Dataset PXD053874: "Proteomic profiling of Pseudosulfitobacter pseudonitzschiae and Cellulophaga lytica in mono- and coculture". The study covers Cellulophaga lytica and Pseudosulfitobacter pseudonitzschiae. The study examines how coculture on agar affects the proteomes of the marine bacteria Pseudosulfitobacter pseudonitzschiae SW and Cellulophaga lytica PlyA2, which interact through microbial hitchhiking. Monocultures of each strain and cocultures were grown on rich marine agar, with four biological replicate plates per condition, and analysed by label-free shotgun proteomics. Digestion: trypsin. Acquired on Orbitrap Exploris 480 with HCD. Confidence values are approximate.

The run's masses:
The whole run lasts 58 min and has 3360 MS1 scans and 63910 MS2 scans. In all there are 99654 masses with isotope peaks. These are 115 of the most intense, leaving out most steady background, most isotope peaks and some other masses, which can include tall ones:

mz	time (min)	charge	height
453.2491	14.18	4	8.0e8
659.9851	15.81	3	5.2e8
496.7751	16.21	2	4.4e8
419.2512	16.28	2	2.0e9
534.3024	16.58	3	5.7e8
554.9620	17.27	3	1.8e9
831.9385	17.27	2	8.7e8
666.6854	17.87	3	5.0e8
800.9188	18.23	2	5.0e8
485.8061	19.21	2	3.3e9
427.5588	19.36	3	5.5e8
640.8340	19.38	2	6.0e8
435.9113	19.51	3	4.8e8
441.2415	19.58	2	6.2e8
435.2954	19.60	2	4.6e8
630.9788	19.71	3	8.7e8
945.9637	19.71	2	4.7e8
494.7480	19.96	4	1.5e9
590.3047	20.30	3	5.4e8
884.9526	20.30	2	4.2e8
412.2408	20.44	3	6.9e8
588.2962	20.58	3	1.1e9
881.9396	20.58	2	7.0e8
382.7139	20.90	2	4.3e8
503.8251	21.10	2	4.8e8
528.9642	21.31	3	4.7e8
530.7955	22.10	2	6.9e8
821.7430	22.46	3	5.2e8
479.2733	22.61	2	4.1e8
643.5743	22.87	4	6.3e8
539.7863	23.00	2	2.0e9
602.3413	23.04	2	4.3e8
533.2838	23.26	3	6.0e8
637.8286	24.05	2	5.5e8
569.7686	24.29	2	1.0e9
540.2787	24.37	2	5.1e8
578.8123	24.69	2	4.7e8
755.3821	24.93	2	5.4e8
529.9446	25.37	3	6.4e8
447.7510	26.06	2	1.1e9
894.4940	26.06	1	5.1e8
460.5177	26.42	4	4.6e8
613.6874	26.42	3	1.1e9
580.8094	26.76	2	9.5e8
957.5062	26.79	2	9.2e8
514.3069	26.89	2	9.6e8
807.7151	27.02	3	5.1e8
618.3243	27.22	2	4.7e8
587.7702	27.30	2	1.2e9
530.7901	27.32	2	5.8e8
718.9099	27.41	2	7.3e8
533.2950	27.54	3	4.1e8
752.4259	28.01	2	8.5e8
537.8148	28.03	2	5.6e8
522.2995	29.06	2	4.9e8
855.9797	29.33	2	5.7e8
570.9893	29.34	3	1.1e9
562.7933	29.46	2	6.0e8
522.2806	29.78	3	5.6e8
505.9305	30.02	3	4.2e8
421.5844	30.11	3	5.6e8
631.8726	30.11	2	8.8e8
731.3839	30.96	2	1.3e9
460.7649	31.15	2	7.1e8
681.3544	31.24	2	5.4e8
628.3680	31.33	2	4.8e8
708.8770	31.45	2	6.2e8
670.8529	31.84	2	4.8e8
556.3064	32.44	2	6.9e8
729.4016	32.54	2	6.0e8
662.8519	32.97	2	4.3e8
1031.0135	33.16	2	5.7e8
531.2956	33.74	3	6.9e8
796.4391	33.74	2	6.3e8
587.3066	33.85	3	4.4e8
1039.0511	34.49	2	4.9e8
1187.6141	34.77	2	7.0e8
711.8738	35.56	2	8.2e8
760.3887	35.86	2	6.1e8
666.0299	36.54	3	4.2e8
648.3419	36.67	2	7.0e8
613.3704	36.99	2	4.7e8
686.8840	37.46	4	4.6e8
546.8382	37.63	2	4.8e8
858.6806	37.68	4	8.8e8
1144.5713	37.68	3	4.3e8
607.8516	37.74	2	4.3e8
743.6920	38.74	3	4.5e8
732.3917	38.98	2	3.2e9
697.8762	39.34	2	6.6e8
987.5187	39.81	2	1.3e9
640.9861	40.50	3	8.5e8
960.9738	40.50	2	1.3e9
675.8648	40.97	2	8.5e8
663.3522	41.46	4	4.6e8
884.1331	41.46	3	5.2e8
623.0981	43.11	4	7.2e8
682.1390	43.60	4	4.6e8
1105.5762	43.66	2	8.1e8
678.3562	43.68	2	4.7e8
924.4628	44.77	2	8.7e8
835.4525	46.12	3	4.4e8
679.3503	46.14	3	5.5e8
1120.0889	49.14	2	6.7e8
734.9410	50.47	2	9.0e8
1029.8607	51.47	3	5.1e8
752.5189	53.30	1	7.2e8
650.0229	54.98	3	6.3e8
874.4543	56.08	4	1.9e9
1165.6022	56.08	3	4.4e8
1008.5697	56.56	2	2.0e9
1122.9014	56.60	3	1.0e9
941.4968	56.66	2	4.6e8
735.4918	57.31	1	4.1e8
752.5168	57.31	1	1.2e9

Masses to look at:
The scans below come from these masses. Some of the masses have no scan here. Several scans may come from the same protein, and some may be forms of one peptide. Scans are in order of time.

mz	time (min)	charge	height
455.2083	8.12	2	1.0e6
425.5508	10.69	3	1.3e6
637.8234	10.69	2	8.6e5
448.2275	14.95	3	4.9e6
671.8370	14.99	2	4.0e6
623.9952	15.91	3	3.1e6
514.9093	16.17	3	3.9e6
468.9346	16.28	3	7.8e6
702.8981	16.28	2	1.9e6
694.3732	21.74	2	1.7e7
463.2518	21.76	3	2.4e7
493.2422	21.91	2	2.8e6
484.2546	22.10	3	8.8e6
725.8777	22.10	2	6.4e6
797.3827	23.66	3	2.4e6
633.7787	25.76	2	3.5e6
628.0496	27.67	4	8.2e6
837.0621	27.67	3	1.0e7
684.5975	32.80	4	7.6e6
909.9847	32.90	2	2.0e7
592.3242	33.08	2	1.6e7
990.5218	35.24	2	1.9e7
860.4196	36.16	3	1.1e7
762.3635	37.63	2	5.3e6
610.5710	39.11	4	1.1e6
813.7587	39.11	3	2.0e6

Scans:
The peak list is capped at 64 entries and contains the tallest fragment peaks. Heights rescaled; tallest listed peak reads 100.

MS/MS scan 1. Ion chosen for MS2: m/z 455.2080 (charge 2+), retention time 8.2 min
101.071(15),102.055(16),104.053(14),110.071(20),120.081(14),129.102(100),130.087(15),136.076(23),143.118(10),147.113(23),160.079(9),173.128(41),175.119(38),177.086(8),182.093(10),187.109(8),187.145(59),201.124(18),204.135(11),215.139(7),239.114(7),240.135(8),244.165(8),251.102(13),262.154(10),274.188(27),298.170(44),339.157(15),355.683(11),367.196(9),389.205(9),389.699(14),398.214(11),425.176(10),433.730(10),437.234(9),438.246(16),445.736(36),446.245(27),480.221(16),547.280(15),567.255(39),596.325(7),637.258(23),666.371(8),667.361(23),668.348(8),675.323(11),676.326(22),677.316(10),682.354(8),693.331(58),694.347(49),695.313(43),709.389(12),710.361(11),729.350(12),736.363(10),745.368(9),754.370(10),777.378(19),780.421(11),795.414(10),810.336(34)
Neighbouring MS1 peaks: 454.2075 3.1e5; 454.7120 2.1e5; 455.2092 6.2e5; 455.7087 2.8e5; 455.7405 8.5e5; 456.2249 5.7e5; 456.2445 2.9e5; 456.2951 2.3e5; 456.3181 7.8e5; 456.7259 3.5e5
Peak labels: imm. Q = 101.071, imm. M = 104.053, y1 = 175.119, a2 = 187.109, y2 = 262.154, y6-H2O(2+) = 339.157, y4 = 480.221, y5 = 567.255, y6-H2O = 677.316, y6 = 695.313, y7 = 810.336
Likeliest peptide: VDQSSMSR
Confidence in the match: firm
Other contenders: nothing close
Source protein: Tetratricopeptide TPR_1 repeat-containing protein (Celly_2286, F0RGB5)

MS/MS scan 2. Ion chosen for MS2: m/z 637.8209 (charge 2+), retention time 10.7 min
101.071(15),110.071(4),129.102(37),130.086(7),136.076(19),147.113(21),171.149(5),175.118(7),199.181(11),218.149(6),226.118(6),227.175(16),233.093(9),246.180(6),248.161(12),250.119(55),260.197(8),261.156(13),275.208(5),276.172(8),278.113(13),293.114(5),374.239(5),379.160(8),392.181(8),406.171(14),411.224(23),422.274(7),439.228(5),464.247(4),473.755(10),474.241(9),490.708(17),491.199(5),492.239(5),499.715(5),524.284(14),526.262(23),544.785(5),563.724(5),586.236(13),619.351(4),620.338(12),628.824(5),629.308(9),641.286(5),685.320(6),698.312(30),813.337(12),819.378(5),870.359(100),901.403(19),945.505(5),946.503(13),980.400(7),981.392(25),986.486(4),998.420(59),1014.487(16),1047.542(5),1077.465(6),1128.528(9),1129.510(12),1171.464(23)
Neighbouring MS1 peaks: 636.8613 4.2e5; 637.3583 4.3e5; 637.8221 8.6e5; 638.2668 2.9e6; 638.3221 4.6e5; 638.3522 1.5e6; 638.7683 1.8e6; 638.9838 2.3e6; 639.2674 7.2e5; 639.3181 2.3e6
Peak labels: y1-H2O = 129.102, y1-NH3 = 130.086, y1 = 147.113, y2 = 261.156, y3 = 374.239, y9(2+) = 544.785, p-NH3(2+) = 629.308, b6 = 685.320, b8 = 901.403, a9 = 986.486, b9 = 1014.487, b10 = 1128.528
Likeliest peptide: ADRNEVSELNK
Confidence in the match: good
Other contenders: nothing close
Source protein: Tetratricopeptide TPR_1 repeat-containing protein (Celly_2286, F0RGB5)
Likely also present: NYQGDGDSTYR (2+, m/z 638.26): y1 = 175.118, b2 = 278.113, b3 = 406.171, y3 = 439.228, y4 = 526.262, y5 = 641.286, y6 = 698.312, y7 = 813.337, y8 = 870.359, y9 = 998.420

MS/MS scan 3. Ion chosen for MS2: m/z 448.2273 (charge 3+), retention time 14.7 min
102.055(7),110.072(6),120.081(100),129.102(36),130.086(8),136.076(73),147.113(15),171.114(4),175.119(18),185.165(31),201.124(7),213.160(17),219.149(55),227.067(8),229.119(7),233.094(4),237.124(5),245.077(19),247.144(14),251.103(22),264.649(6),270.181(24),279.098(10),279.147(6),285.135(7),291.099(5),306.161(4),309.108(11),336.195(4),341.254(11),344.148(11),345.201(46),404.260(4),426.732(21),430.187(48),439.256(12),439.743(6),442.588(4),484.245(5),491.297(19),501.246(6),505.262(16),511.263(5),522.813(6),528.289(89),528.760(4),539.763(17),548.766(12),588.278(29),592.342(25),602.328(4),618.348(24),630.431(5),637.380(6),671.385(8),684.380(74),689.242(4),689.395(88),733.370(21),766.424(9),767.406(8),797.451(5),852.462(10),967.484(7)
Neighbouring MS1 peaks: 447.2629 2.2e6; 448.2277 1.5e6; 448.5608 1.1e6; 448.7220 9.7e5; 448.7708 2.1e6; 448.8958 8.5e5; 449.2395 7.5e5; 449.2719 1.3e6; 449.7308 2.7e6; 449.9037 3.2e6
Peak labels: imm. E = 102.055, imm. F = 120.081, imm. Y = 136.076, y1 = 175.119, int. VE-CO = 201.124, a2 = 219.149, int. ED-H2O = 227.067, int. VE = 229.119, int. ED = 245.077, b2 = 247.144, int. DY-CO = 251.103, int. DY = 279.098, y6-H2O(2+) = 336.195, int. VED = 344.148, y6(2+) = 345.201, y3 = 404.260, y7(2+) = 426.732, y8(2+) = 484.245, y4 = 491.297, y9-H2O(2+) = 539.763, y9(2+) = 548.766, y5 = 592.342, y6-H2O = 671.385, y6 = 689.395, y7 = 852.462, y8 = 967.484
Likeliest peptide: FVEDYPTSTKR
Confidence in the match: firm
Other contenders: nothing close
Source protein: Tetratricopeptide TPR_1 repeat-containing protein (Celly_2286, F0RGB5)

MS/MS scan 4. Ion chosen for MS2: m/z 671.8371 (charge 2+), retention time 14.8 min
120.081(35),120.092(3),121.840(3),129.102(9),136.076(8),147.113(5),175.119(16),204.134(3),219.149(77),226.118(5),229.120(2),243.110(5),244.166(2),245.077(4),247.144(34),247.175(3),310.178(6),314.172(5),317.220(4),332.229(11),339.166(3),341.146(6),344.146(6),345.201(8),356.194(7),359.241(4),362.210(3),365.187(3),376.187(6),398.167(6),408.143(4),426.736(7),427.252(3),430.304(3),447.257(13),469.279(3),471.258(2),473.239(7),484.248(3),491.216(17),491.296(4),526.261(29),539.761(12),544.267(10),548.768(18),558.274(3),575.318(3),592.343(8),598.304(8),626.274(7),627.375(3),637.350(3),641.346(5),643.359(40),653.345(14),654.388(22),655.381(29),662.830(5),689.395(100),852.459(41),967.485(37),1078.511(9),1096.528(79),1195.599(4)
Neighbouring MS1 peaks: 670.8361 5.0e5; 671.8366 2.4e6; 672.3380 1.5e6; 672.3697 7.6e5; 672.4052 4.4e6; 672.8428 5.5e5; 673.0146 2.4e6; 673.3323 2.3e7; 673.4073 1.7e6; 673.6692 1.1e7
The same neutral mass as scan 3, at another charge and at about the same time. The peaks in common include that scan's y5, y6, y6(2+), y7, y7(2+), y8, y8(2+) and y9(2+).
Peak labels: imm. F = 120.081, imm. Y = 136.076, y1 = 175.119, a2 = 219.149, int. VE = 229.120, int. ED = 245.077, b2 = 247.144, int. VED = 344.146, y6(2+) = 345.201, b3 = 376.187, int. EDY = 408.143, y7(2+) = 426.736, y8(2+) = 484.248, b4 = 491.216, y4 = 491.296, y9-H2O(2+) = 539.761, y9(2+) = 548.768, y5-NH3 = 575.318, y5 = 592.343, y10(2+) = 598.304, p-H2O(2+) = 662.830, y6 = 689.395, y7 = 852.459, y8 = 967.485, y9-H2O = 1078.511, y9 = 1096.528, y10 = 1195.599
Likeliest peptide: FVEDYPTSTKR
Confidence in the match: firm
Other contenders: nothing close
Source protein: Tetratricopeptide TPR_1 repeat-containing protein (Celly_2286, F0RGB5)

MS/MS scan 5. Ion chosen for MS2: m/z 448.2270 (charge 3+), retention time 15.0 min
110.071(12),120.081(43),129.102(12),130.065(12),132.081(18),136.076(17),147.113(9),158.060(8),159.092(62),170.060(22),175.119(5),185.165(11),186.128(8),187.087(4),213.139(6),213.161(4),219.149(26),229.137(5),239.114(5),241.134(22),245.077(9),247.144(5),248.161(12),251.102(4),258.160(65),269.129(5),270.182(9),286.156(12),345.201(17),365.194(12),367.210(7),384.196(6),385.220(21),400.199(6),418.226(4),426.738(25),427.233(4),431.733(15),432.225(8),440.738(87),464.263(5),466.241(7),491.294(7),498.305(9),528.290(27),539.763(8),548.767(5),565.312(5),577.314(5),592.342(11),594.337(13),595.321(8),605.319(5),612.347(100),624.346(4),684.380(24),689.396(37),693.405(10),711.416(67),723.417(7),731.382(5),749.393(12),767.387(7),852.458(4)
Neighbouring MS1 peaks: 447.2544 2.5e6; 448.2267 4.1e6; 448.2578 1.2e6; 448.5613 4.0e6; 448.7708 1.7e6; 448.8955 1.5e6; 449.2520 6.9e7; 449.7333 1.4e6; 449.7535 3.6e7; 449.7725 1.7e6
Same neutral mass as scan 4, at another charge and at about the same time. Shared peaks include scan 4's b2, y1, y4, y5, y6, y6(2+), y7 and y9(2+).
Peak labels: imm. F = 120.081, imm. Y = 136.076, y1 = 175.119, a2 = 219.149, b2 = 247.144, y6(2+) = 345.201, y4 = 491.294, y9-H2O(2+) = 539.763, y9(2+) = 548.767, y5 = 592.342, y6 = 689.396, y7 = 852.458
Likeliest peptide: FVEDYPTSTKR
Confidence in the match: firm
Other contenders: nothing close
Source protein: Tetratricopeptide TPR_1 repeat-containing protein (Celly_2286, F0RGB5)

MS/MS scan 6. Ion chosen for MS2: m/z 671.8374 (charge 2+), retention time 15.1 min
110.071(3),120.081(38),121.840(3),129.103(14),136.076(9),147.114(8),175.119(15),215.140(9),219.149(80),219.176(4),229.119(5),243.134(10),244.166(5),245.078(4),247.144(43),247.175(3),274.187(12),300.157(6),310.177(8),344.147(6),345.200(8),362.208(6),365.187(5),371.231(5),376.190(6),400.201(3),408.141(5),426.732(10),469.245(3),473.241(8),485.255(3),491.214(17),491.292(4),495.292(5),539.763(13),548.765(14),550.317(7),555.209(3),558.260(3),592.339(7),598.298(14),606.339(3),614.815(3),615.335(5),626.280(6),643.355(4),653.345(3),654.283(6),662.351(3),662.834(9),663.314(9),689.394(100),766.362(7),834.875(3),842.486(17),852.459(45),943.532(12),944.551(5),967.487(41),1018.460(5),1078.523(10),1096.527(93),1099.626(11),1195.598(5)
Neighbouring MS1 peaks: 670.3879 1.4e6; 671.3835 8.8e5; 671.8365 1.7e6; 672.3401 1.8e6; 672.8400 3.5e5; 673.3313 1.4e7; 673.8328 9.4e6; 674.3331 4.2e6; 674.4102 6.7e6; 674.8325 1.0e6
Same neutral mass as scan 3, in a different charge state and at about the same time. Shared peaks include that scan's y4, y5, y6, y6(2+), y7, y7(2+), y8 and y9(2+).
Peak labels: imm. F = 120.081, imm. Y = 136.076, y1 = 175.119, a2 = 219.149, int. VE = 229.119, int. ED = 245.078, b2 = 247.144, int. VED = 344.147, y6(2+) = 345.200, b3 = 376.190, int. EDY = 408.141, y7(2+) = 426.732, b4 = 491.214, y4 = 491.292, y9-H2O(2+) = 539.763, y9(2+) = 548.765, y5 = 592.339, y10(2+) = 598.298, a5 = 626.280, b5 = 654.283, p-H2O(2+) = 662.834, y6 = 689.394, y7 = 852.459, y8 = 967.487, y9-H2O = 1078.523, y9 = 1096.527, y10 = 1195.598
Likeliest peptide: FVEDYPTSTKR
Confidence in the match: firm
Other contenders: nothing close
Source protein: Tetratricopeptide TPR_1 repeat-containing protein (Celly_2286, F0RGB5)

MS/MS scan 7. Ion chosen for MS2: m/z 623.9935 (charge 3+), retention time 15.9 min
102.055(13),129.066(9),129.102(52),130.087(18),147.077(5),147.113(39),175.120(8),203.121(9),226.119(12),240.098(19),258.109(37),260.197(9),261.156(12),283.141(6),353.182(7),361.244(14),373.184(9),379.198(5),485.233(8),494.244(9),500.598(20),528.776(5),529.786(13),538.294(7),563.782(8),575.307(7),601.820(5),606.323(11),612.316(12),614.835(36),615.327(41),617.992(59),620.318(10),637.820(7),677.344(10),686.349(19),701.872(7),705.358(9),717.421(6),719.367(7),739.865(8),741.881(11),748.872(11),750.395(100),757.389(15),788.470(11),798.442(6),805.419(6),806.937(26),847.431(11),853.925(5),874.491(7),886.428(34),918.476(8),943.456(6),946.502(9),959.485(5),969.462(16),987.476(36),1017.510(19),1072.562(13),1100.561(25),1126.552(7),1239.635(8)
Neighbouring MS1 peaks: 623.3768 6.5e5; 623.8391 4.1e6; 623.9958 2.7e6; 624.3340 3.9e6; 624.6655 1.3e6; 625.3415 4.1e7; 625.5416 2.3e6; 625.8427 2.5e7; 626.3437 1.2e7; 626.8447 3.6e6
Peak labels: a1 = 102.055, y1-H2O = 129.102, y1-NH3 = 130.087, y1 = 147.113, b2-H2O = 240.098, b2 = 258.109, y2 = 261.156, b3-H2O = 353.182, y13(3+) = 500.598, y14(3+) = 538.294, p-H2O(3+) = 617.992, y11(2+) = 637.820, y12(2+) = 701.872, b13-H2O(2+) = 739.865, y13-NH3(2+) = 741.881, b13(2+) = 748.872, y13(2+) = 750.395, b14(2+) = 805.419, y14(2+) = 806.937, b15-NH3(2+) = 853.925
Likeliest peptide: EQLPKADRNEVSELNK
Confidence in the match: good
Other contenders: nothing close
Source protein: Tetratricopeptide TPR_1 repeat-containing protein (Celly_2286, F0RGB5)

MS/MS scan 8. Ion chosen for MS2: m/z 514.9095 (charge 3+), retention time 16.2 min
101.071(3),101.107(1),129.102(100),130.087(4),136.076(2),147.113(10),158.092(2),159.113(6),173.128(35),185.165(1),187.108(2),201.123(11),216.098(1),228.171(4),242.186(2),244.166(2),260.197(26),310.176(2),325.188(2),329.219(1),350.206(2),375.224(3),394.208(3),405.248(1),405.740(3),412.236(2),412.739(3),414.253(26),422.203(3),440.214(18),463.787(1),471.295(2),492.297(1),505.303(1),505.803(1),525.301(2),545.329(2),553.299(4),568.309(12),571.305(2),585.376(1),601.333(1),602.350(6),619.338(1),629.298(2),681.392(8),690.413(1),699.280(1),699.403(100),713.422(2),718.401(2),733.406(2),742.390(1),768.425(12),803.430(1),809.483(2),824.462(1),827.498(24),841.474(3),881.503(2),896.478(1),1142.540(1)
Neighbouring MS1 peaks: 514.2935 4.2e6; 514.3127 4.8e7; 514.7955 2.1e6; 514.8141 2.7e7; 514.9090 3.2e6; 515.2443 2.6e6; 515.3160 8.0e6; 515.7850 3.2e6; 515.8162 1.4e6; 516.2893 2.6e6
Peak labels: imm. Q = 101.071, imm. K = 101.107, y1-H2O = 129.102, y1-NH3 = 130.087, imm. Y = 136.076, y1 = 147.113, a2 = 158.092, y6 = 733.406, y7 = 896.478, y9 = 1142.540
Likeliest peptide: NASQMDYSEEIKK
Confidence in the match: good
Other contenders: nothing close
Source protein: Tetratricopeptide TPR_1 repeat-containing protein (Celly_2286, F0RGB5)

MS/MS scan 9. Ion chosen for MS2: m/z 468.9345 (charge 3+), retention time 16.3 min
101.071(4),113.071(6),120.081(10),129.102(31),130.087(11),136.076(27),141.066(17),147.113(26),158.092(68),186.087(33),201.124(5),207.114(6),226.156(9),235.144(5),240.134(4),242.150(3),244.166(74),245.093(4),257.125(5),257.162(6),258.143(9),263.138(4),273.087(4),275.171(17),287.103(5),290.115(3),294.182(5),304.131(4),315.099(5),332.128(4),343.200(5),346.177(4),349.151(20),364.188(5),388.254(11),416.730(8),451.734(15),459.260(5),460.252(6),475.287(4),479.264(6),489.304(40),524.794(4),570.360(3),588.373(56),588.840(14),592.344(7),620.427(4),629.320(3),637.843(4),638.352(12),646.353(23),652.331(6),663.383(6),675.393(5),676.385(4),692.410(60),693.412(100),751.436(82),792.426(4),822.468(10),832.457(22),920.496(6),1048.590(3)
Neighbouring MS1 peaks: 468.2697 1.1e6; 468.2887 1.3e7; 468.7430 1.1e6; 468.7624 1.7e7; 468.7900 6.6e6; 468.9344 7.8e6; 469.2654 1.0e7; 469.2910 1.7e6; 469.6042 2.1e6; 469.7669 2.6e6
Peak labels: imm. Q = 101.071, imm. F = 120.081, y1-H2O = 129.102, y1-NH3 = 130.087, y1 = 147.113, a2 = 201.124, y4(2+) = 240.134, y2 = 294.182, y8-H2O(2+) = 451.734, y4 = 479.264, y9(2+) = 524.794, y10(2+) = 588.840, y5 = 592.344, y11-NH3(2+) = 637.843, y11(2+) = 646.353, y6 = 663.383, y7 = 792.426, y8 = 920.496, y9 = 1048.590
Likeliest peptide: LDKKQEALNAFK
Confidence in the match: firm
Other contenders: nothing close
Source protein: Tetratricopeptide TPR_1 repeat-containing protein (Celly_2286, F0RGB5)
Likely also present: NAYVTIQK (2+, m/z 468.76): b2 = 186.087, y2 = 275.171, b3 = 349.151, y3 = 388.254, y4 = 489.304, y5 = 588.373, y6 = 751.436, y7 = 822.468

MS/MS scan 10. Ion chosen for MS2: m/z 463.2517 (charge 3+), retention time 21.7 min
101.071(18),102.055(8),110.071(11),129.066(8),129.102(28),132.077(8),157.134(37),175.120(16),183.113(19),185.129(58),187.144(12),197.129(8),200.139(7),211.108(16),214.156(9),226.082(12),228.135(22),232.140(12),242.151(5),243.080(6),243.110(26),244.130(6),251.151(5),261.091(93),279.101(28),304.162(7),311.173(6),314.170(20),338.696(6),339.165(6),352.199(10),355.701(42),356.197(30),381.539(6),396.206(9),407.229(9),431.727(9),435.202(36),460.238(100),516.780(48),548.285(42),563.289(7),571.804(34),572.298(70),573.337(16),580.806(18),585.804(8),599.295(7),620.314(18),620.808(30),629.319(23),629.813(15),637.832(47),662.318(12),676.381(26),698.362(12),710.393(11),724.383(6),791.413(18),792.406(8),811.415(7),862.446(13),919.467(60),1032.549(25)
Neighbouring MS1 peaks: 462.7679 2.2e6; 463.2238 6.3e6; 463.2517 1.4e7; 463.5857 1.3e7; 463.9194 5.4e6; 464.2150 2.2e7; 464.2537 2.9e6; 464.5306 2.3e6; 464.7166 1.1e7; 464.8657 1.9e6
Peak labels: imm. Q = 101.071, imm. E = 102.055, int. GA = 129.066, y1 = 175.120, a2 = 200.139, b2-NH3 = 211.108, int. QL-CO = 214.156, b2 = 228.135, int. QL = 242.151, int. ME-H2O = 243.080, int. NQ = 243.110, int. DK = 244.130, int. ME = 261.091, y2 = 304.162, y5(2+) = 338.696, b3-NH3 = 339.165, b3 = 356.197, y6(2+) = 396.206, y7(2+) = 431.727, y3 = 435.202, y8(2+) = 460.238, y9(2+) = 516.780, y4 = 548.285, y10-H2O(2+) = 571.804, y10-NH3(2+) = 572.298, y10(2+) = 580.806, y11-NH3(2+) = 629.319, y11(2+) = 637.832, y5 = 676.381, y6 = 791.413, y7 = 862.446, y8 = 919.467, y9 = 1032.549
Likeliest peptide: LNQLGADKLMER
Confidence in the match: firm
Other contenders: nothing close
Source protein: Tetratricopeptide TPR_1 repeat-containing protein (Celly_2286, F0RGB5)

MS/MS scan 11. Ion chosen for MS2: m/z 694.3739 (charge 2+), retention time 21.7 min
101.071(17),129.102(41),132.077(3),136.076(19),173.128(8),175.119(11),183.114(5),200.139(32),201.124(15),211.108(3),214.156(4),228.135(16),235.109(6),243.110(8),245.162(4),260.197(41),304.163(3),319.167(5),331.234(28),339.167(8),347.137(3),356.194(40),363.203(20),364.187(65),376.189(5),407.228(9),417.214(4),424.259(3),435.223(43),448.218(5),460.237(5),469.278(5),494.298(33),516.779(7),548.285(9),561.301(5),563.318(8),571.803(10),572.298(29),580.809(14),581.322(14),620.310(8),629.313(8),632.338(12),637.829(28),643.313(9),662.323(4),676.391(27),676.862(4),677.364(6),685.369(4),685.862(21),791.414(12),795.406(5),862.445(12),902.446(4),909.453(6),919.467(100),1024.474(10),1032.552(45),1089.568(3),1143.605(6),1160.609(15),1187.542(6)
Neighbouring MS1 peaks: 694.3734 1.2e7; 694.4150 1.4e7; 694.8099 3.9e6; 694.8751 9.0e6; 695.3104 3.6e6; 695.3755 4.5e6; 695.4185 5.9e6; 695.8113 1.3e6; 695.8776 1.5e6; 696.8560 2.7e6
The same neutral mass as scan 10, in a different charge state and at about the same time. Shared peaks include that scan's y6, y7, y8, y8(2+), y9, y9(2+), y10(2+) and y11(2+).
Peak labels: imm. Q = 101.071, y1 = 175.119, a2 = 200.139, b2-NH3 = 211.108, b2 = 228.135, int. NQ = 243.110, y2 = 304.163, b3-NH3 = 339.167, b3 = 356.194, y8(2+) = 460.237, b4 = 469.278, y9(2+) = 516.779, y4 = 548.285, y10-H2O(2+) = 571.803, y10-NH3(2+) = 572.298, y10(2+) = 580.809, y11-NH3(2+) = 629.313, y11(2+) = 637.829, p-H2O(2+) = 685.369, p-NH3(2+) = 685.862, y6 = 791.414, y7 = 862.445, y8-NH3 = 902.446, y8 = 919.467, y9 = 1032.552, y10 = 1160.609
Likeliest peptide: LNQLGADKLMER
Confidence in the match: firm
Other contenders: nothing close
Source protein: Tetratricopeptide TPR_1 repeat-containing protein (Celly_2286, F0RGB5)

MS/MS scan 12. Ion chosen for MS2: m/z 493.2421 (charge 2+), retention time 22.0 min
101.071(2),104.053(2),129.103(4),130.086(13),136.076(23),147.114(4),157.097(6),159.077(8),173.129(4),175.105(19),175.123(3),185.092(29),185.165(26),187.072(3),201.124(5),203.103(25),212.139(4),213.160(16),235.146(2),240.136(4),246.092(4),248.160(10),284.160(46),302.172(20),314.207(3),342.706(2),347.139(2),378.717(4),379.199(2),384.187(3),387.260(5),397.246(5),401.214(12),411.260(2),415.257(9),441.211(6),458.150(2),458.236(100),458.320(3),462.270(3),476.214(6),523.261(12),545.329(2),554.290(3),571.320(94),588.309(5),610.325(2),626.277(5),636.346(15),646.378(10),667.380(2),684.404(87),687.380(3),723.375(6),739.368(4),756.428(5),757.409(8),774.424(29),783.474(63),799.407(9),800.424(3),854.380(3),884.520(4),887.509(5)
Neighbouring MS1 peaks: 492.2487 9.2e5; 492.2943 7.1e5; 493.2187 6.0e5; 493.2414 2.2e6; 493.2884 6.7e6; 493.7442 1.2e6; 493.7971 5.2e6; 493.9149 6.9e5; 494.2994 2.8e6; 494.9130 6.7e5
Peak labels: imm. Y = 136.076, a2 = 159.077, b2 = 187.072, y4 = 523.261, y5 = 636.346, y6 = 799.407
Likeliest peptide: DAYLNYAR
Confidence in the match: tentative
Other contenders: nothing close
Source protein: Tetratricopeptide TPR_1 repeat-containing protein (Celly_2286, F0RGB5), if the peptide is right
Likely also present: TTVLLGPER (2+, m/z 493.29): b2 = 203.103, b3 = 302.172, y3 = 401.214, b4 = 415.257, y4 = 458.236, y5 = 571.320, y6 = 684.404, y7 = 783.474, y8 = 884.520

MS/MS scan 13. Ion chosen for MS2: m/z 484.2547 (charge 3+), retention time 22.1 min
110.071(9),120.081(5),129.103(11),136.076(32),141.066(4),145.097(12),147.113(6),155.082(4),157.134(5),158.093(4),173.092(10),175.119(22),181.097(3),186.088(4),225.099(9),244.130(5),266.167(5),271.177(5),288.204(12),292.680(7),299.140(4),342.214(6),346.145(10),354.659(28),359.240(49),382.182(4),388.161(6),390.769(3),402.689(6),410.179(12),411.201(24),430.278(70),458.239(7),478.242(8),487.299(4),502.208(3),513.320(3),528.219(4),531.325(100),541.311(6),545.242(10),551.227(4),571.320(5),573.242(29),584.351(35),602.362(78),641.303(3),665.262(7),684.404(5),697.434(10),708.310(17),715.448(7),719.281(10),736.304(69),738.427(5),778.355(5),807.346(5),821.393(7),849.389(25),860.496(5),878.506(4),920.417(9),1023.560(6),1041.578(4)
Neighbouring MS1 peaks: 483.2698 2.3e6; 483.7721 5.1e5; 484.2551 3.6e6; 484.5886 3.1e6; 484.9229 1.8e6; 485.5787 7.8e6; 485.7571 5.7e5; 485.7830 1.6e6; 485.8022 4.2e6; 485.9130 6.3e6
Peak labels: imm. H = 110.071, imm. Y = 136.076, int. AT-CO = 145.097, int. AT-H2O = 155.082, a2 = 158.093, int. AT = 173.092, y1 = 175.119, b2 = 186.088, int. SH = 225.099, int. ATA = 244.130, y5(2+) = 266.167, y2-NH3 = 271.177, y2 = 288.204, y6-H2O(2+) = 292.680, y3-NH3 = 342.214, y3 = 359.240, a4 = 382.182, int. SHY = 388.161, b4 = 410.179, y4 = 430.278, int. NSHY = 502.208, y5-H2O = 513.320, y5 = 531.325, int. SHYY = 551.227, b5 = 573.242, y6-H2O = 584.351, y6 = 602.362, y7-H2O = 697.434, a6 = 708.310, y7 = 715.448, b6-NH3 = 719.281, b6 = 736.304, a7 = 821.393, b7 = 849.389, y8-H2O = 860.496, y8 = 878.506, b8 = 920.417, y9-H2O = 1023.560, y9 = 1041.578
Likeliest peptide: ANSHYYIATAAIR
Confidence in the match: firm
Other contenders: nothing close
Source protein: Tetratricopeptide TPR_1 repeat-containing protein (Celly_2286, F0RGB5)

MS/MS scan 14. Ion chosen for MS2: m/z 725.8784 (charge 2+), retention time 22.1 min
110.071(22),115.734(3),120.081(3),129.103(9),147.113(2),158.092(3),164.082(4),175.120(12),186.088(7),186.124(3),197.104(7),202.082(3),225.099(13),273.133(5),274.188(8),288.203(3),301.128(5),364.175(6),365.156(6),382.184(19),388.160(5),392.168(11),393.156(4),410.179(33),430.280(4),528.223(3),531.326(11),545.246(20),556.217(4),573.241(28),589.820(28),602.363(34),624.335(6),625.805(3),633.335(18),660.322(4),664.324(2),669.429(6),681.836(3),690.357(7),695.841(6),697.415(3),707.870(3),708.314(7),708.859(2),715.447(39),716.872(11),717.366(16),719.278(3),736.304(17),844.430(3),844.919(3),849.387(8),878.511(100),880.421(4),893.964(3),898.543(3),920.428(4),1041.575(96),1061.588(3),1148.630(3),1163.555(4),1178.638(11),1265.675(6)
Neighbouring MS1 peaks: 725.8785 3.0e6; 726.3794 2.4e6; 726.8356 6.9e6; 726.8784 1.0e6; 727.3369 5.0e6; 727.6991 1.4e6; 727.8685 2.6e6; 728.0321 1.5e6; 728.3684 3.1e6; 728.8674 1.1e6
Same neutral mass as scan 13, in a different charge state and at about the same time. Recurring here: that scan's y1, y2, y4, y5, y6, y7, y8 and y9.
Peak labels: imm. H = 110.071, a2 = 158.092, y1 = 175.120, b2 = 186.088, int. SH-CO = 197.104, int. NS = 202.082, int. SH = 225.099, int. HY-CO = 273.133, y2 = 288.203, int. HY = 301.128, a4 = 382.184, int. SHY = 388.160, b4-H2O = 392.168, b4-NH3 = 393.156, b4 = 410.179, y4 = 430.280, y5 = 531.326, a5 = 545.246, b5-NH3 = 556.217, b5 = 573.241, y10(2+) = 589.820, y6 = 602.363, y11-H2O(2+) = 624.335, y11(2+) = 633.335, y12-NH3(2+) = 681.836, y12(2+) = 690.357, a6 = 708.314, y7 = 715.447, p-H2O(2+) = 716.872, p-NH3(2+) = 717.366, b6-NH3 = 719.278, b6 = 736.304, b7 = 849.387, y8 = 878.511, b8 = 920.428, y9 = 1041.575, b11 = 1163.555, y10 = 1178.638, y11 = 1265.675
Likeliest peptide: ANSHYYIATAAIR
Confidence in the match: firm
Other contenders: nothing close
Source protein: Tetratricopeptide TPR_1 repeat-containing protein (Celly_2286, F0RGB5)

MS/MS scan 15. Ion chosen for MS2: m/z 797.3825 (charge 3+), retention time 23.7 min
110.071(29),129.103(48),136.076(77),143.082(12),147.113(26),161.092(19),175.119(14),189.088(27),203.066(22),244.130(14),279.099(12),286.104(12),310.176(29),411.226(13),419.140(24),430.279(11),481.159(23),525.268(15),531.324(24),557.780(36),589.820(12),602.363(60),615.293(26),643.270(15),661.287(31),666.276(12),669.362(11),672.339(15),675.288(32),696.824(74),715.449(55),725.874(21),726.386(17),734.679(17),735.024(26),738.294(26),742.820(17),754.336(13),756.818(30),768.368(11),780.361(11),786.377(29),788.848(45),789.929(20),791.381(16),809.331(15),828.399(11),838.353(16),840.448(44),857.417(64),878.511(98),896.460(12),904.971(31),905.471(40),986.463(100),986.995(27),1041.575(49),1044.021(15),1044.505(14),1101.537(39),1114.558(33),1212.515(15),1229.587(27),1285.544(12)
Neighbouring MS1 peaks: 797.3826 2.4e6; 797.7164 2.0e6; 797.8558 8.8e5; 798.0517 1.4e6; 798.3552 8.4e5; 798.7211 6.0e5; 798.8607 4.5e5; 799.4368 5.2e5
Relative to scan 13, the neutral mass is about 939.38 Da heavier. Recurring here: that scan's y1, y4, y5, y6, y7, y8 and y9.
Peak labels: imm. H = 110.071, imm. Y = 136.076, int. AA = 143.082, a2 = 161.092, y1 = 175.119, b2 = 189.088, int. ATA = 244.130, int. DY = 279.099, b3-H2O = 286.104, b4 = 419.140, y4 = 430.279, y5 = 531.324, y10(2+) = 589.820, y6 = 602.363, b12-H2O(2+) = 666.276, b12(2+) = 675.288, y7 = 715.449, y13(2+) = 725.874, b13(2+) = 756.818, y20(3+) = 768.368, y14(2+) = 789.929, p-H2O(3+) = 791.381, b14(2+) = 838.353, y15(2+) = 840.448, y8 = 878.511, y16-NH3(2+) = 896.460, y16(2+) = 904.971, y16(2+) 13C = 905.471, y9 = 1041.575, y18(2+) = 1044.021, y19(2+) = 1101.537, b11 = 1212.515
Likeliest peptide: STDDYETKANSHYYIATAAIR
Confidence in the match: firm
Other contenders: nothing close
Source protein: Tetratricopeptide TPR_1 repeat-containing protein (Celly_2286, F0RGB5)

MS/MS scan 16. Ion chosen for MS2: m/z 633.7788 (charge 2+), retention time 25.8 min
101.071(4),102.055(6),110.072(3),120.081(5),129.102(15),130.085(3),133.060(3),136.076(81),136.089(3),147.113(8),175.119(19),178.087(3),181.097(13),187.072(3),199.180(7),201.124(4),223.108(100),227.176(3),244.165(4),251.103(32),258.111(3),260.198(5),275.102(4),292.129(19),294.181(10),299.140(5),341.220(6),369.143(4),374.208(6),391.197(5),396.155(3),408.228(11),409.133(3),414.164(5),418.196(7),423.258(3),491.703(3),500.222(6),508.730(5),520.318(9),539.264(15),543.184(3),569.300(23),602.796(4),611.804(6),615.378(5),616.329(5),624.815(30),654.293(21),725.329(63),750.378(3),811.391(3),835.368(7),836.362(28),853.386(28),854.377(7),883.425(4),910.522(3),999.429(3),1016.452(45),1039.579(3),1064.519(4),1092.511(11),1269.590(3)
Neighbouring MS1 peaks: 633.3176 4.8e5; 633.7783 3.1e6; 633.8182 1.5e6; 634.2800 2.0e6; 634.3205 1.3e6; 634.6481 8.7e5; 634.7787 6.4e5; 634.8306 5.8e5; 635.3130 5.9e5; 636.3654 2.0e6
Peak labels: imm. Q = 101.071, imm. F = 120.081, y1-H2O = 129.102, y1-NH3 = 130.085, imm. Y = 136.076, y1 = 147.113, int. AD = 187.072, a2 = 223.108, b2 = 251.103, int. YQ = 292.129, y2 = 294.181, y3-NH3 = 391.197, b3-H2O = 396.155, y3 = 408.228, b3 = 414.164, y7-H2O(2+) = 418.196, y8(2+) = 508.730, y4 = 539.264, y5 = 654.293, y6 = 725.329, y7-NH3 = 836.362, y7 = 853.386, y8-NH3 = 999.429, y8 = 1016.452
Likeliest peptide: SYYQADMNFK
Confidence in the match: firm
Other contenders: nothing close
Source protein: Tetratricopeptide TPR_1 repeat-containing protein (Celly_2286, F0RGB5)

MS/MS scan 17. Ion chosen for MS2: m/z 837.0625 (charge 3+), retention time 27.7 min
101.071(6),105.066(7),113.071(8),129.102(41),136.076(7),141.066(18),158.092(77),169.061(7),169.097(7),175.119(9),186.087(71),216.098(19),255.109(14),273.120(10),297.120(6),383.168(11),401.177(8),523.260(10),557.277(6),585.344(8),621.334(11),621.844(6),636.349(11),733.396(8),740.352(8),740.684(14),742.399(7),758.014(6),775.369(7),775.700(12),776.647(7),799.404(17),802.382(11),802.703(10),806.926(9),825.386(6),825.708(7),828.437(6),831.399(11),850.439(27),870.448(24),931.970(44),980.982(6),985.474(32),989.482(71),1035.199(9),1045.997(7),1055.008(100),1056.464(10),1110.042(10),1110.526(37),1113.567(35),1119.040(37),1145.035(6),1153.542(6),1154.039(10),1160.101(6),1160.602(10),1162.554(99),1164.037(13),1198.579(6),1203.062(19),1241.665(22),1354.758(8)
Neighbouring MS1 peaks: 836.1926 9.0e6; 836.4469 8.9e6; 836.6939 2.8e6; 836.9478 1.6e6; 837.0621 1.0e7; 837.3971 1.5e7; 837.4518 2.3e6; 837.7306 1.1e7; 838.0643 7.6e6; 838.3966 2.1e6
Peak labels: imm. Q = 101.071, imm. Y = 136.076, a2 = 158.092, b2-NH3 = 169.061, y1 = 175.119, b2 = 186.087, int. SQ = 216.098, b3-H2O = 255.109, b3 = 273.120, b4-H2O = 383.168, b4 = 401.177, y4 = 523.260, y10(2+) = 621.334, y5 = 636.349, y12-H2O(2+) = 733.396, y12(2+) = 742.399, y19(3+) = 775.369, y19(3+) 13C = 775.700, y6 = 799.404, y13(2+) = 806.926, y14(2+) = 850.439, y7 = 870.448, y15(2+) = 931.970, y16-NH3(2+) = 980.982, y8 = 985.474, y16(2+) = 989.482, y17-H2O(2+) = 1045.997, y17(2+) = 1055.008, y18-H2O(2+) = 1110.042, y18-NH3(2+) = 1110.526, y9 = 1113.567, y18(2+) = 1119.040, y19-H2O(2+) = 1153.542, y19-NH3(2+) = 1154.039, y19(2+) = 1162.554, y10 = 1241.665, y11 = 1354.758
Likeliest peptide: NASQMDYSEEIKKDAYLNYAR
Confidence in the match: firm
Other contenders: nothing close
Source protein: Tetratricopeptide TPR_1 repeat-containing protein (Celly_2286, F0RGB5)

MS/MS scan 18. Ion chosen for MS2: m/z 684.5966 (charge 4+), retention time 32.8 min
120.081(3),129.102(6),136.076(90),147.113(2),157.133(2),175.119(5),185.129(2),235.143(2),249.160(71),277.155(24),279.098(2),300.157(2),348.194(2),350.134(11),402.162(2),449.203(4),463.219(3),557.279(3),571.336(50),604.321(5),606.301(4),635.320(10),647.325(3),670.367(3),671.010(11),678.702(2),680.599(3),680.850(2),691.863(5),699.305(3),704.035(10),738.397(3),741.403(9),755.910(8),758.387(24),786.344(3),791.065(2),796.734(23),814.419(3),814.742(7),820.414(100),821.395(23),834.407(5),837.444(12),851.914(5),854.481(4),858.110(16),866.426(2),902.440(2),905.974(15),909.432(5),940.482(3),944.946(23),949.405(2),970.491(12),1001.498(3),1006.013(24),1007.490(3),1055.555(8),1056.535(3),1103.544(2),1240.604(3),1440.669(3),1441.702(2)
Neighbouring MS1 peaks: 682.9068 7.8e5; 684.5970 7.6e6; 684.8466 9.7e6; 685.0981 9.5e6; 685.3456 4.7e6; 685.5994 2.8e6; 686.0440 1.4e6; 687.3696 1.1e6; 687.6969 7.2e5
Peak labels: imm. F = 120.081, y1-H2O = 129.102, imm. Y = 136.076, y1 = 147.113, b5 = 606.301, b7 = 834.407, y14(2+) = 866.426, y18-H2O(2+) = 1056.535
Likeliest peptide: RNTAYLDVADYYFETGKYPHALK
Confidence in the match: tentative
Other contenders: nothing close
Source protein: Tetratricopeptide TPR_1 repeat-containing protein (Celly_2286, F0RGB5), if the peptide is right

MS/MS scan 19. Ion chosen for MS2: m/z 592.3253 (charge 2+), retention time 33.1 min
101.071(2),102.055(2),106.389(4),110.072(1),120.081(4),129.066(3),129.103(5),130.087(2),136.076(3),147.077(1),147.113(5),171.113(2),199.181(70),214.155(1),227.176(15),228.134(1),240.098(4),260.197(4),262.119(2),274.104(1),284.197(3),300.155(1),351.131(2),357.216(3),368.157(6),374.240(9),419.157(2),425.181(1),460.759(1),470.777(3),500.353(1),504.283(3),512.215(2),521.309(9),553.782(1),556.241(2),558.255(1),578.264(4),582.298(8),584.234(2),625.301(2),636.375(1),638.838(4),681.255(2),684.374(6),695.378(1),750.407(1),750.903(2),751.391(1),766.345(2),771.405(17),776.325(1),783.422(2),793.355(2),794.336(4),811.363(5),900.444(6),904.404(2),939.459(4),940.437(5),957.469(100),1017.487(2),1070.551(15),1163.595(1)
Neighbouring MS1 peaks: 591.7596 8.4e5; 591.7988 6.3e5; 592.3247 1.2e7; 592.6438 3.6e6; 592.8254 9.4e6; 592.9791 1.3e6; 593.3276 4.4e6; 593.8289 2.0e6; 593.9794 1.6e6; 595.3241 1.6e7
Peak labels: imm. E = 102.055, imm. F = 120.081, y1-H2O = 129.103, y1-NH3 = 130.087, imm. Y = 136.076, y1 = 147.113, int. IG = 171.113, a2 = 199.181, b2 = 227.176, int. NL = 228.134, y2 = 260.197, int. FN = 262.119, int. GES = 274.104, b3 = 284.197, int. IGE = 300.155, y3-NH3 = 357.216, y3 = 374.240, int. YFN = 425.181, y4-NH3 = 504.283, int. SYFN = 512.215, y4 = 521.309, y5 = 684.374, y6 = 771.405, y7 = 900.444, y8-H2O = 939.459, y8-NH3 = 940.437, y8 = 957.469, y9 = 1070.551
Likeliest peptide: IIGESYFNLK
Confidence in the match: firm
Other contenders: nothing close
Source protein: Tetratricopeptide TPR_1 repeat-containing protein (Celly_2286, F0RGB5)

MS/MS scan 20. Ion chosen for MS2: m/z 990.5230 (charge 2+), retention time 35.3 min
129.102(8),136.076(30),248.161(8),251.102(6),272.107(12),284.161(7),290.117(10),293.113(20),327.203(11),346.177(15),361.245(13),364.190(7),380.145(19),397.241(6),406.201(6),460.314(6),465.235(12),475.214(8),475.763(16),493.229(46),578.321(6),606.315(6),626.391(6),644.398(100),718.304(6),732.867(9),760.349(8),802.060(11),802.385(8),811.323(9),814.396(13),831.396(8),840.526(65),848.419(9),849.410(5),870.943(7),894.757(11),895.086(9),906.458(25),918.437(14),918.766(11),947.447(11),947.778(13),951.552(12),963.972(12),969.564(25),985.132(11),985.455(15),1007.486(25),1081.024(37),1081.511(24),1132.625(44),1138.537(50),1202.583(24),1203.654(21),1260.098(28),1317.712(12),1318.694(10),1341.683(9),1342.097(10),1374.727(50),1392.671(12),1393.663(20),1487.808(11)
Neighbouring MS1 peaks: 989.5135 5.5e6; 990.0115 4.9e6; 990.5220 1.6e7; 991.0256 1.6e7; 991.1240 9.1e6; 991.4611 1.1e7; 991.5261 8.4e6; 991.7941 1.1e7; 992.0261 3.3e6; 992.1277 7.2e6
Peak labels: y1-H2O = 129.102, imm. Y = 136.076, y2 = 248.161, int. SY = 251.102, int. VPS = 284.161, int. YE = 293.113, b3-H2O = 346.177, y3 = 361.245, b3 = 364.190, int. SYE = 380.145, int. YEI = 406.201, y4 = 460.314, a4 = 465.235, b4-H2O = 475.214, b4 = 493.229, a5 = 578.321, b5 = 606.315, y6-H2O = 626.391, y6 = 644.398, b7-NH3 = 760.349, b8-NH3 = 831.396, y8 = 840.526, b8 = 848.419, y9-H2O = 951.552, y9 = 969.564, y10 = 1132.625, y11 = 1203.654, y12 = 1317.712, y13 = 1374.727, y14 = 1487.808
Likeliest peptide: LSYEIGNAYEPVPSVLTK
Confidence in the match: firm
Other contenders: nothing close
Source protein: Tetratricopeptide TPR_1 repeat-containing protein (Celly_2286, F0RGB5)

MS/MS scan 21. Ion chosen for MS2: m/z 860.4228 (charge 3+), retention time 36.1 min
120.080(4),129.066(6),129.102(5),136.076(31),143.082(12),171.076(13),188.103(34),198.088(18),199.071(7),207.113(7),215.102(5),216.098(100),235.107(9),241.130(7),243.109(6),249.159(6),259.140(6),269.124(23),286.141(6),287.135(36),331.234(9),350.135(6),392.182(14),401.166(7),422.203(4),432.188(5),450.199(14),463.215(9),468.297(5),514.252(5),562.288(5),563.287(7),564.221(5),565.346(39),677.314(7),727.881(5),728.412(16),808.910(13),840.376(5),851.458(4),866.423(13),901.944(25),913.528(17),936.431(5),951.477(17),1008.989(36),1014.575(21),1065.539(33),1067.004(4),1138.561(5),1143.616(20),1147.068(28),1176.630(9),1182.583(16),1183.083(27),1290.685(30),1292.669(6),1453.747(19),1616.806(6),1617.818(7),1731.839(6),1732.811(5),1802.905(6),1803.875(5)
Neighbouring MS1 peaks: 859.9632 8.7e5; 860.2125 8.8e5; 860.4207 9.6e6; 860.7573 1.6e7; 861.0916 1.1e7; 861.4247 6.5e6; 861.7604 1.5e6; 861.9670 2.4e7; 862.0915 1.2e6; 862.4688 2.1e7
Peak labels: imm. F = 120.080, y1-H2O = 129.102, imm. Y = 136.076, a2 = 188.103, b2-H2O = 198.088, b2-NH3 = 199.071, int. AY-CO = 207.113, int. DV = 215.102, b2 = 216.098, int. AY = 235.107, a3 = 259.140, b3-H2O = 269.124, int. DVA = 286.141, b3 = 287.135, y3 = 331.234, int. ADY = 350.135, int. YLD = 392.182, int. DVAD = 401.166, a4 = 422.203, b4-H2O = 432.188, b4 = 450.199, y4 = 468.297, b5 = 563.287, y5 = 565.346, y6 = 728.412, y13(2+) = 808.910, y14(2+) = 866.423, y15(2+) = 901.944, y8 = 913.528, y16(2+) = 951.477, y17(2+) = 1008.989, y9 = 1014.575, y18(2+) = 1065.539, y10 = 1143.616, y19(2+) = 1147.068, y20(2+) = 1182.583, y20(2+) 13C = 1183.083, y11 = 1290.685, y12 = 1453.747, y13 = 1616.806, y13 13C = 1617.818, y14 = 1731.839
Likeliest peptide: NTAYLDVADYYFETGKYPHALK
Confidence in the match: firm
Other contenders: nothing close
Source protein: Tetratricopeptide TPR_1 repeat-containing protein (Celly_2286, F0RGB5)

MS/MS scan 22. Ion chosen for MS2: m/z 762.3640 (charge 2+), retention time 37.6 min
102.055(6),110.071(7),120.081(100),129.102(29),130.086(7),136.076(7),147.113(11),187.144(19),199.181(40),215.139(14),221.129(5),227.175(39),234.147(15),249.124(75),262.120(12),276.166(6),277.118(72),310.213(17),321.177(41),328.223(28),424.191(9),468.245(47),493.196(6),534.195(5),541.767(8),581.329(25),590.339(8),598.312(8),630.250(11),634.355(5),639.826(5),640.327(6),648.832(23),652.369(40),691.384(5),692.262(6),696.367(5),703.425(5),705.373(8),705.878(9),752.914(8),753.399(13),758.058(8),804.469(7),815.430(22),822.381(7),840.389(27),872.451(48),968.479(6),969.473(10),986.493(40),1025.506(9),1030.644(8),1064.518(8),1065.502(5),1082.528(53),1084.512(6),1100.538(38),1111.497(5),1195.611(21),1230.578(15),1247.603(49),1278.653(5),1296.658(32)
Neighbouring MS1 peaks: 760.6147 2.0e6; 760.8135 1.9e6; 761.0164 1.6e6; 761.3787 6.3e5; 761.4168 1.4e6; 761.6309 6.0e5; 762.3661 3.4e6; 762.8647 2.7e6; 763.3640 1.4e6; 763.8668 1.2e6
Peak labels: imm. E = 102.055, imm. F = 120.081, y1-H2O = 129.102, y1-NH3 = 130.086, imm. Y = 136.076, y1 = 147.113, y2 = 234.147, a2 = 249.124, int. FN = 262.120, b2 = 277.118, y3 = 321.177, b3 = 424.191, y4 = 468.245, y10-H2O(2+) = 541.767, y5 = 581.329, y6-H2O = 634.355, y6 = 652.369, b6-NH3 = 692.262, y7 = 815.430, y8 = 872.451, y9-H2O = 968.479, y9-NH3 = 969.473, y9 = 986.493, y10-H2O = 1082.528, y10 = 1100.538, y11-NH3 = 1230.578, y11 = 1247.603
Likeliest peptide: FEFNNGYALFSSK
Confidence in the match: firm
Other contenders: nothing close
Source protein: Tetratricopeptide TPR_1 repeat-containing protein (Celly_2286, F0RGB5)

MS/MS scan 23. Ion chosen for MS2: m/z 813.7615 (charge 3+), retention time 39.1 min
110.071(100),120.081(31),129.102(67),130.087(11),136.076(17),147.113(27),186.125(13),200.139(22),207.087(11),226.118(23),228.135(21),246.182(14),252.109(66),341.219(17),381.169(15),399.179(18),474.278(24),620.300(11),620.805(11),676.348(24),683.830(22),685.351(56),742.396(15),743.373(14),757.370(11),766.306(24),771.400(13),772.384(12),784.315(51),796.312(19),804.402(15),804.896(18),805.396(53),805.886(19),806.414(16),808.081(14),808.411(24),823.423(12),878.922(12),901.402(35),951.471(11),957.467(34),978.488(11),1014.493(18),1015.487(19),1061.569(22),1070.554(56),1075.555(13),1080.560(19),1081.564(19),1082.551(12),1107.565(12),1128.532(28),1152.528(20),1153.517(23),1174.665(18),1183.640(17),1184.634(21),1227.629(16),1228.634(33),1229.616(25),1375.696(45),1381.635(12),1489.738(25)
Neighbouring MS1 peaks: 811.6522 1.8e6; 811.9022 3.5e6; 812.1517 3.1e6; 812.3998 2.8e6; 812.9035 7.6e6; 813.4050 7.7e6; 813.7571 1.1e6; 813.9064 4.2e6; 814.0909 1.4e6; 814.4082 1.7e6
Against scan 2, the neutral mass is about 1164.64 Da heavier. Recurring here: scan 2's b8, b9, b10 and y1.
Peak labels: imm. F = 120.081, y1-H2O = 129.102, y1-NH3 = 130.087, imm. Y = 136.076, y1 = 147.113, b11-NH3(2+) = 620.300, b11-NH3(2+) 13C = 620.805, b12-H2O(2+) = 676.348, b12(2+) = 685.351, y6 = 771.400, p-NH3(3+) = 808.081, p-NH3(3+) 13C = 808.411, b8 = 901.402, b17-NH3(2+) = 951.471, y8 = 957.467, b9 = 1014.493, y9 = 1070.554, b10 = 1128.532, y10 = 1183.640, y10 13C = 1184.634
Likeliest peptide: ADRNEVSELNKIIGESYFNLK
Confidence in the match: good
Other contenders: nothing close
Source protein: Tetratricopeptide TPR_1 repeat-containing protein (Celly_2286, F0RGB5)

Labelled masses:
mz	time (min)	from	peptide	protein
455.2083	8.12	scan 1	VDQSSMSR	Tetratricopeptide TPR_1 repeat-containing protein (F0RGB5)
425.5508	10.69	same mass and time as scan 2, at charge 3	ADRNEVSELNK	Tetratricopeptide TPR_1 repeat-containing protein (F0RGB5)
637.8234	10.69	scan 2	ADRNEVSELNK	Tetratricopeptide TPR_1 repeat-containing protein (F0RGB5)
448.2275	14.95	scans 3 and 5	FVEDYPTSTKR	Tetratricopeptide TPR_1 repeat-containing protein (F0RGB5)
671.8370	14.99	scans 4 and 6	FVEDYPTSTKR	Tetratricopeptide TPR_1 repeat-containing protein (F0RGB5)
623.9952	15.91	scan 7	EQLPKADRNEVSELNK	Tetratricopeptide TPR_1 repeat-containing protein (F0RGB5)
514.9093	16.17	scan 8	NASQMDYSEEIKK	Tetratricopeptide TPR_1 repeat-containing protein (F0RGB5)
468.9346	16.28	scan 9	LDKKQEALNAFK	Tetratricopeptide TPR_1 repeat-containing protein (F0RGB5)
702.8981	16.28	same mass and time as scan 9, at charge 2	LDKKQEALNAFK	Tetratricopeptide TPR_1 repeat-containing protein (F0RGB5)
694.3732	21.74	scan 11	LNQLGADKLMER	Tetratricopeptide TPR_1 repeat-containing protein (F0RGB5)
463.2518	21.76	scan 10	LNQLGADKLMER	Tetratricopeptide TPR_1 repeat-containing protein (F0RGB5)
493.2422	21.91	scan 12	DAYLNYAR (only a guess)	Tetratricopeptide TPR_1 repeat-containing protein (F0RGB5), if the peptide is right
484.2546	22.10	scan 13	ANSHYYIATAAIR	Tetratricopeptide TPR_1 repeat-containing protein (F0RGB5)
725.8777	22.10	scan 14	ANSHYYIATAAIR	Tetratricopeptide TPR_1 repeat-containing protein (F0RGB5)
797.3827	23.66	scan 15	STDDYETKANSHYYIATAAIR	Tetratricopeptide TPR_1 repeat-containing protein (F0RGB5)
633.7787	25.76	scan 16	SYYQADMNFK	Tetratricopeptide TPR_1 repeat-containing protein (F0RGB5)
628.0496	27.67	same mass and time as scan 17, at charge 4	NASQMDYSEEIKKDAYLNYAR	Tetratricopeptide TPR_1 repeat-containing protein (F0RGB5)
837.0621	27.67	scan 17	NASQMDYSEEIKKDAYLNYAR	Tetratricopeptide TPR_1 repeat-containing protein (F0RGB5)
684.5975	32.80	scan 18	RNTAYLDVADYYFETGKYPHALK (uncertain)	Tetratricopeptide TPR_1 repeat-containing protein (F0RGB5), if the peptide is right
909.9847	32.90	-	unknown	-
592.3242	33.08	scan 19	IIGESYFNLK	Tetratricopeptide TPR_1 repeat-containing protein (F0RGB5)
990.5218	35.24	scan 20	LSYEIGNAYEPVPSVLTK	Tetratricopeptide TPR_1 repeat-containing protein (F0RGB5)
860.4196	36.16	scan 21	NTAYLDVADYYFETGKYPHALK	Tetratricopeptide TPR_1 repeat-containing protein (F0RGB5)
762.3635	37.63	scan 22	FEFNNGYALFSSK	Tetratricopeptide TPR_1 repeat-containing protein (F0RGB5)
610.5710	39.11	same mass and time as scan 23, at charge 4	ADRNEVSELNKIIGESYFNLK	Tetratricopeptide TPR_1 repeat-containing protein (F0RGB5)
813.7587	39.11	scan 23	ADRNEVSELNKIIGESYFNLK	Tetratricopeptide TPR_1 repeat-containing protein (F0RGB5)

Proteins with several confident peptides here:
- Scans 1, 2, 3, 4, 5, 6, 7, 8, 9, 10, 11, 13, 14, 15, 16, 17, 19, 20, 21, 22 and 23: 16 peptides of Tetratricopeptide TPR_1 repeat-containing protein (Celly_2286, F0RGB5). These scans cover residues 47-112, 117-124, 130-142, 199-208, 221-246 and 315-365 of its 995 residues. Scans 12 and 18 may belong here too.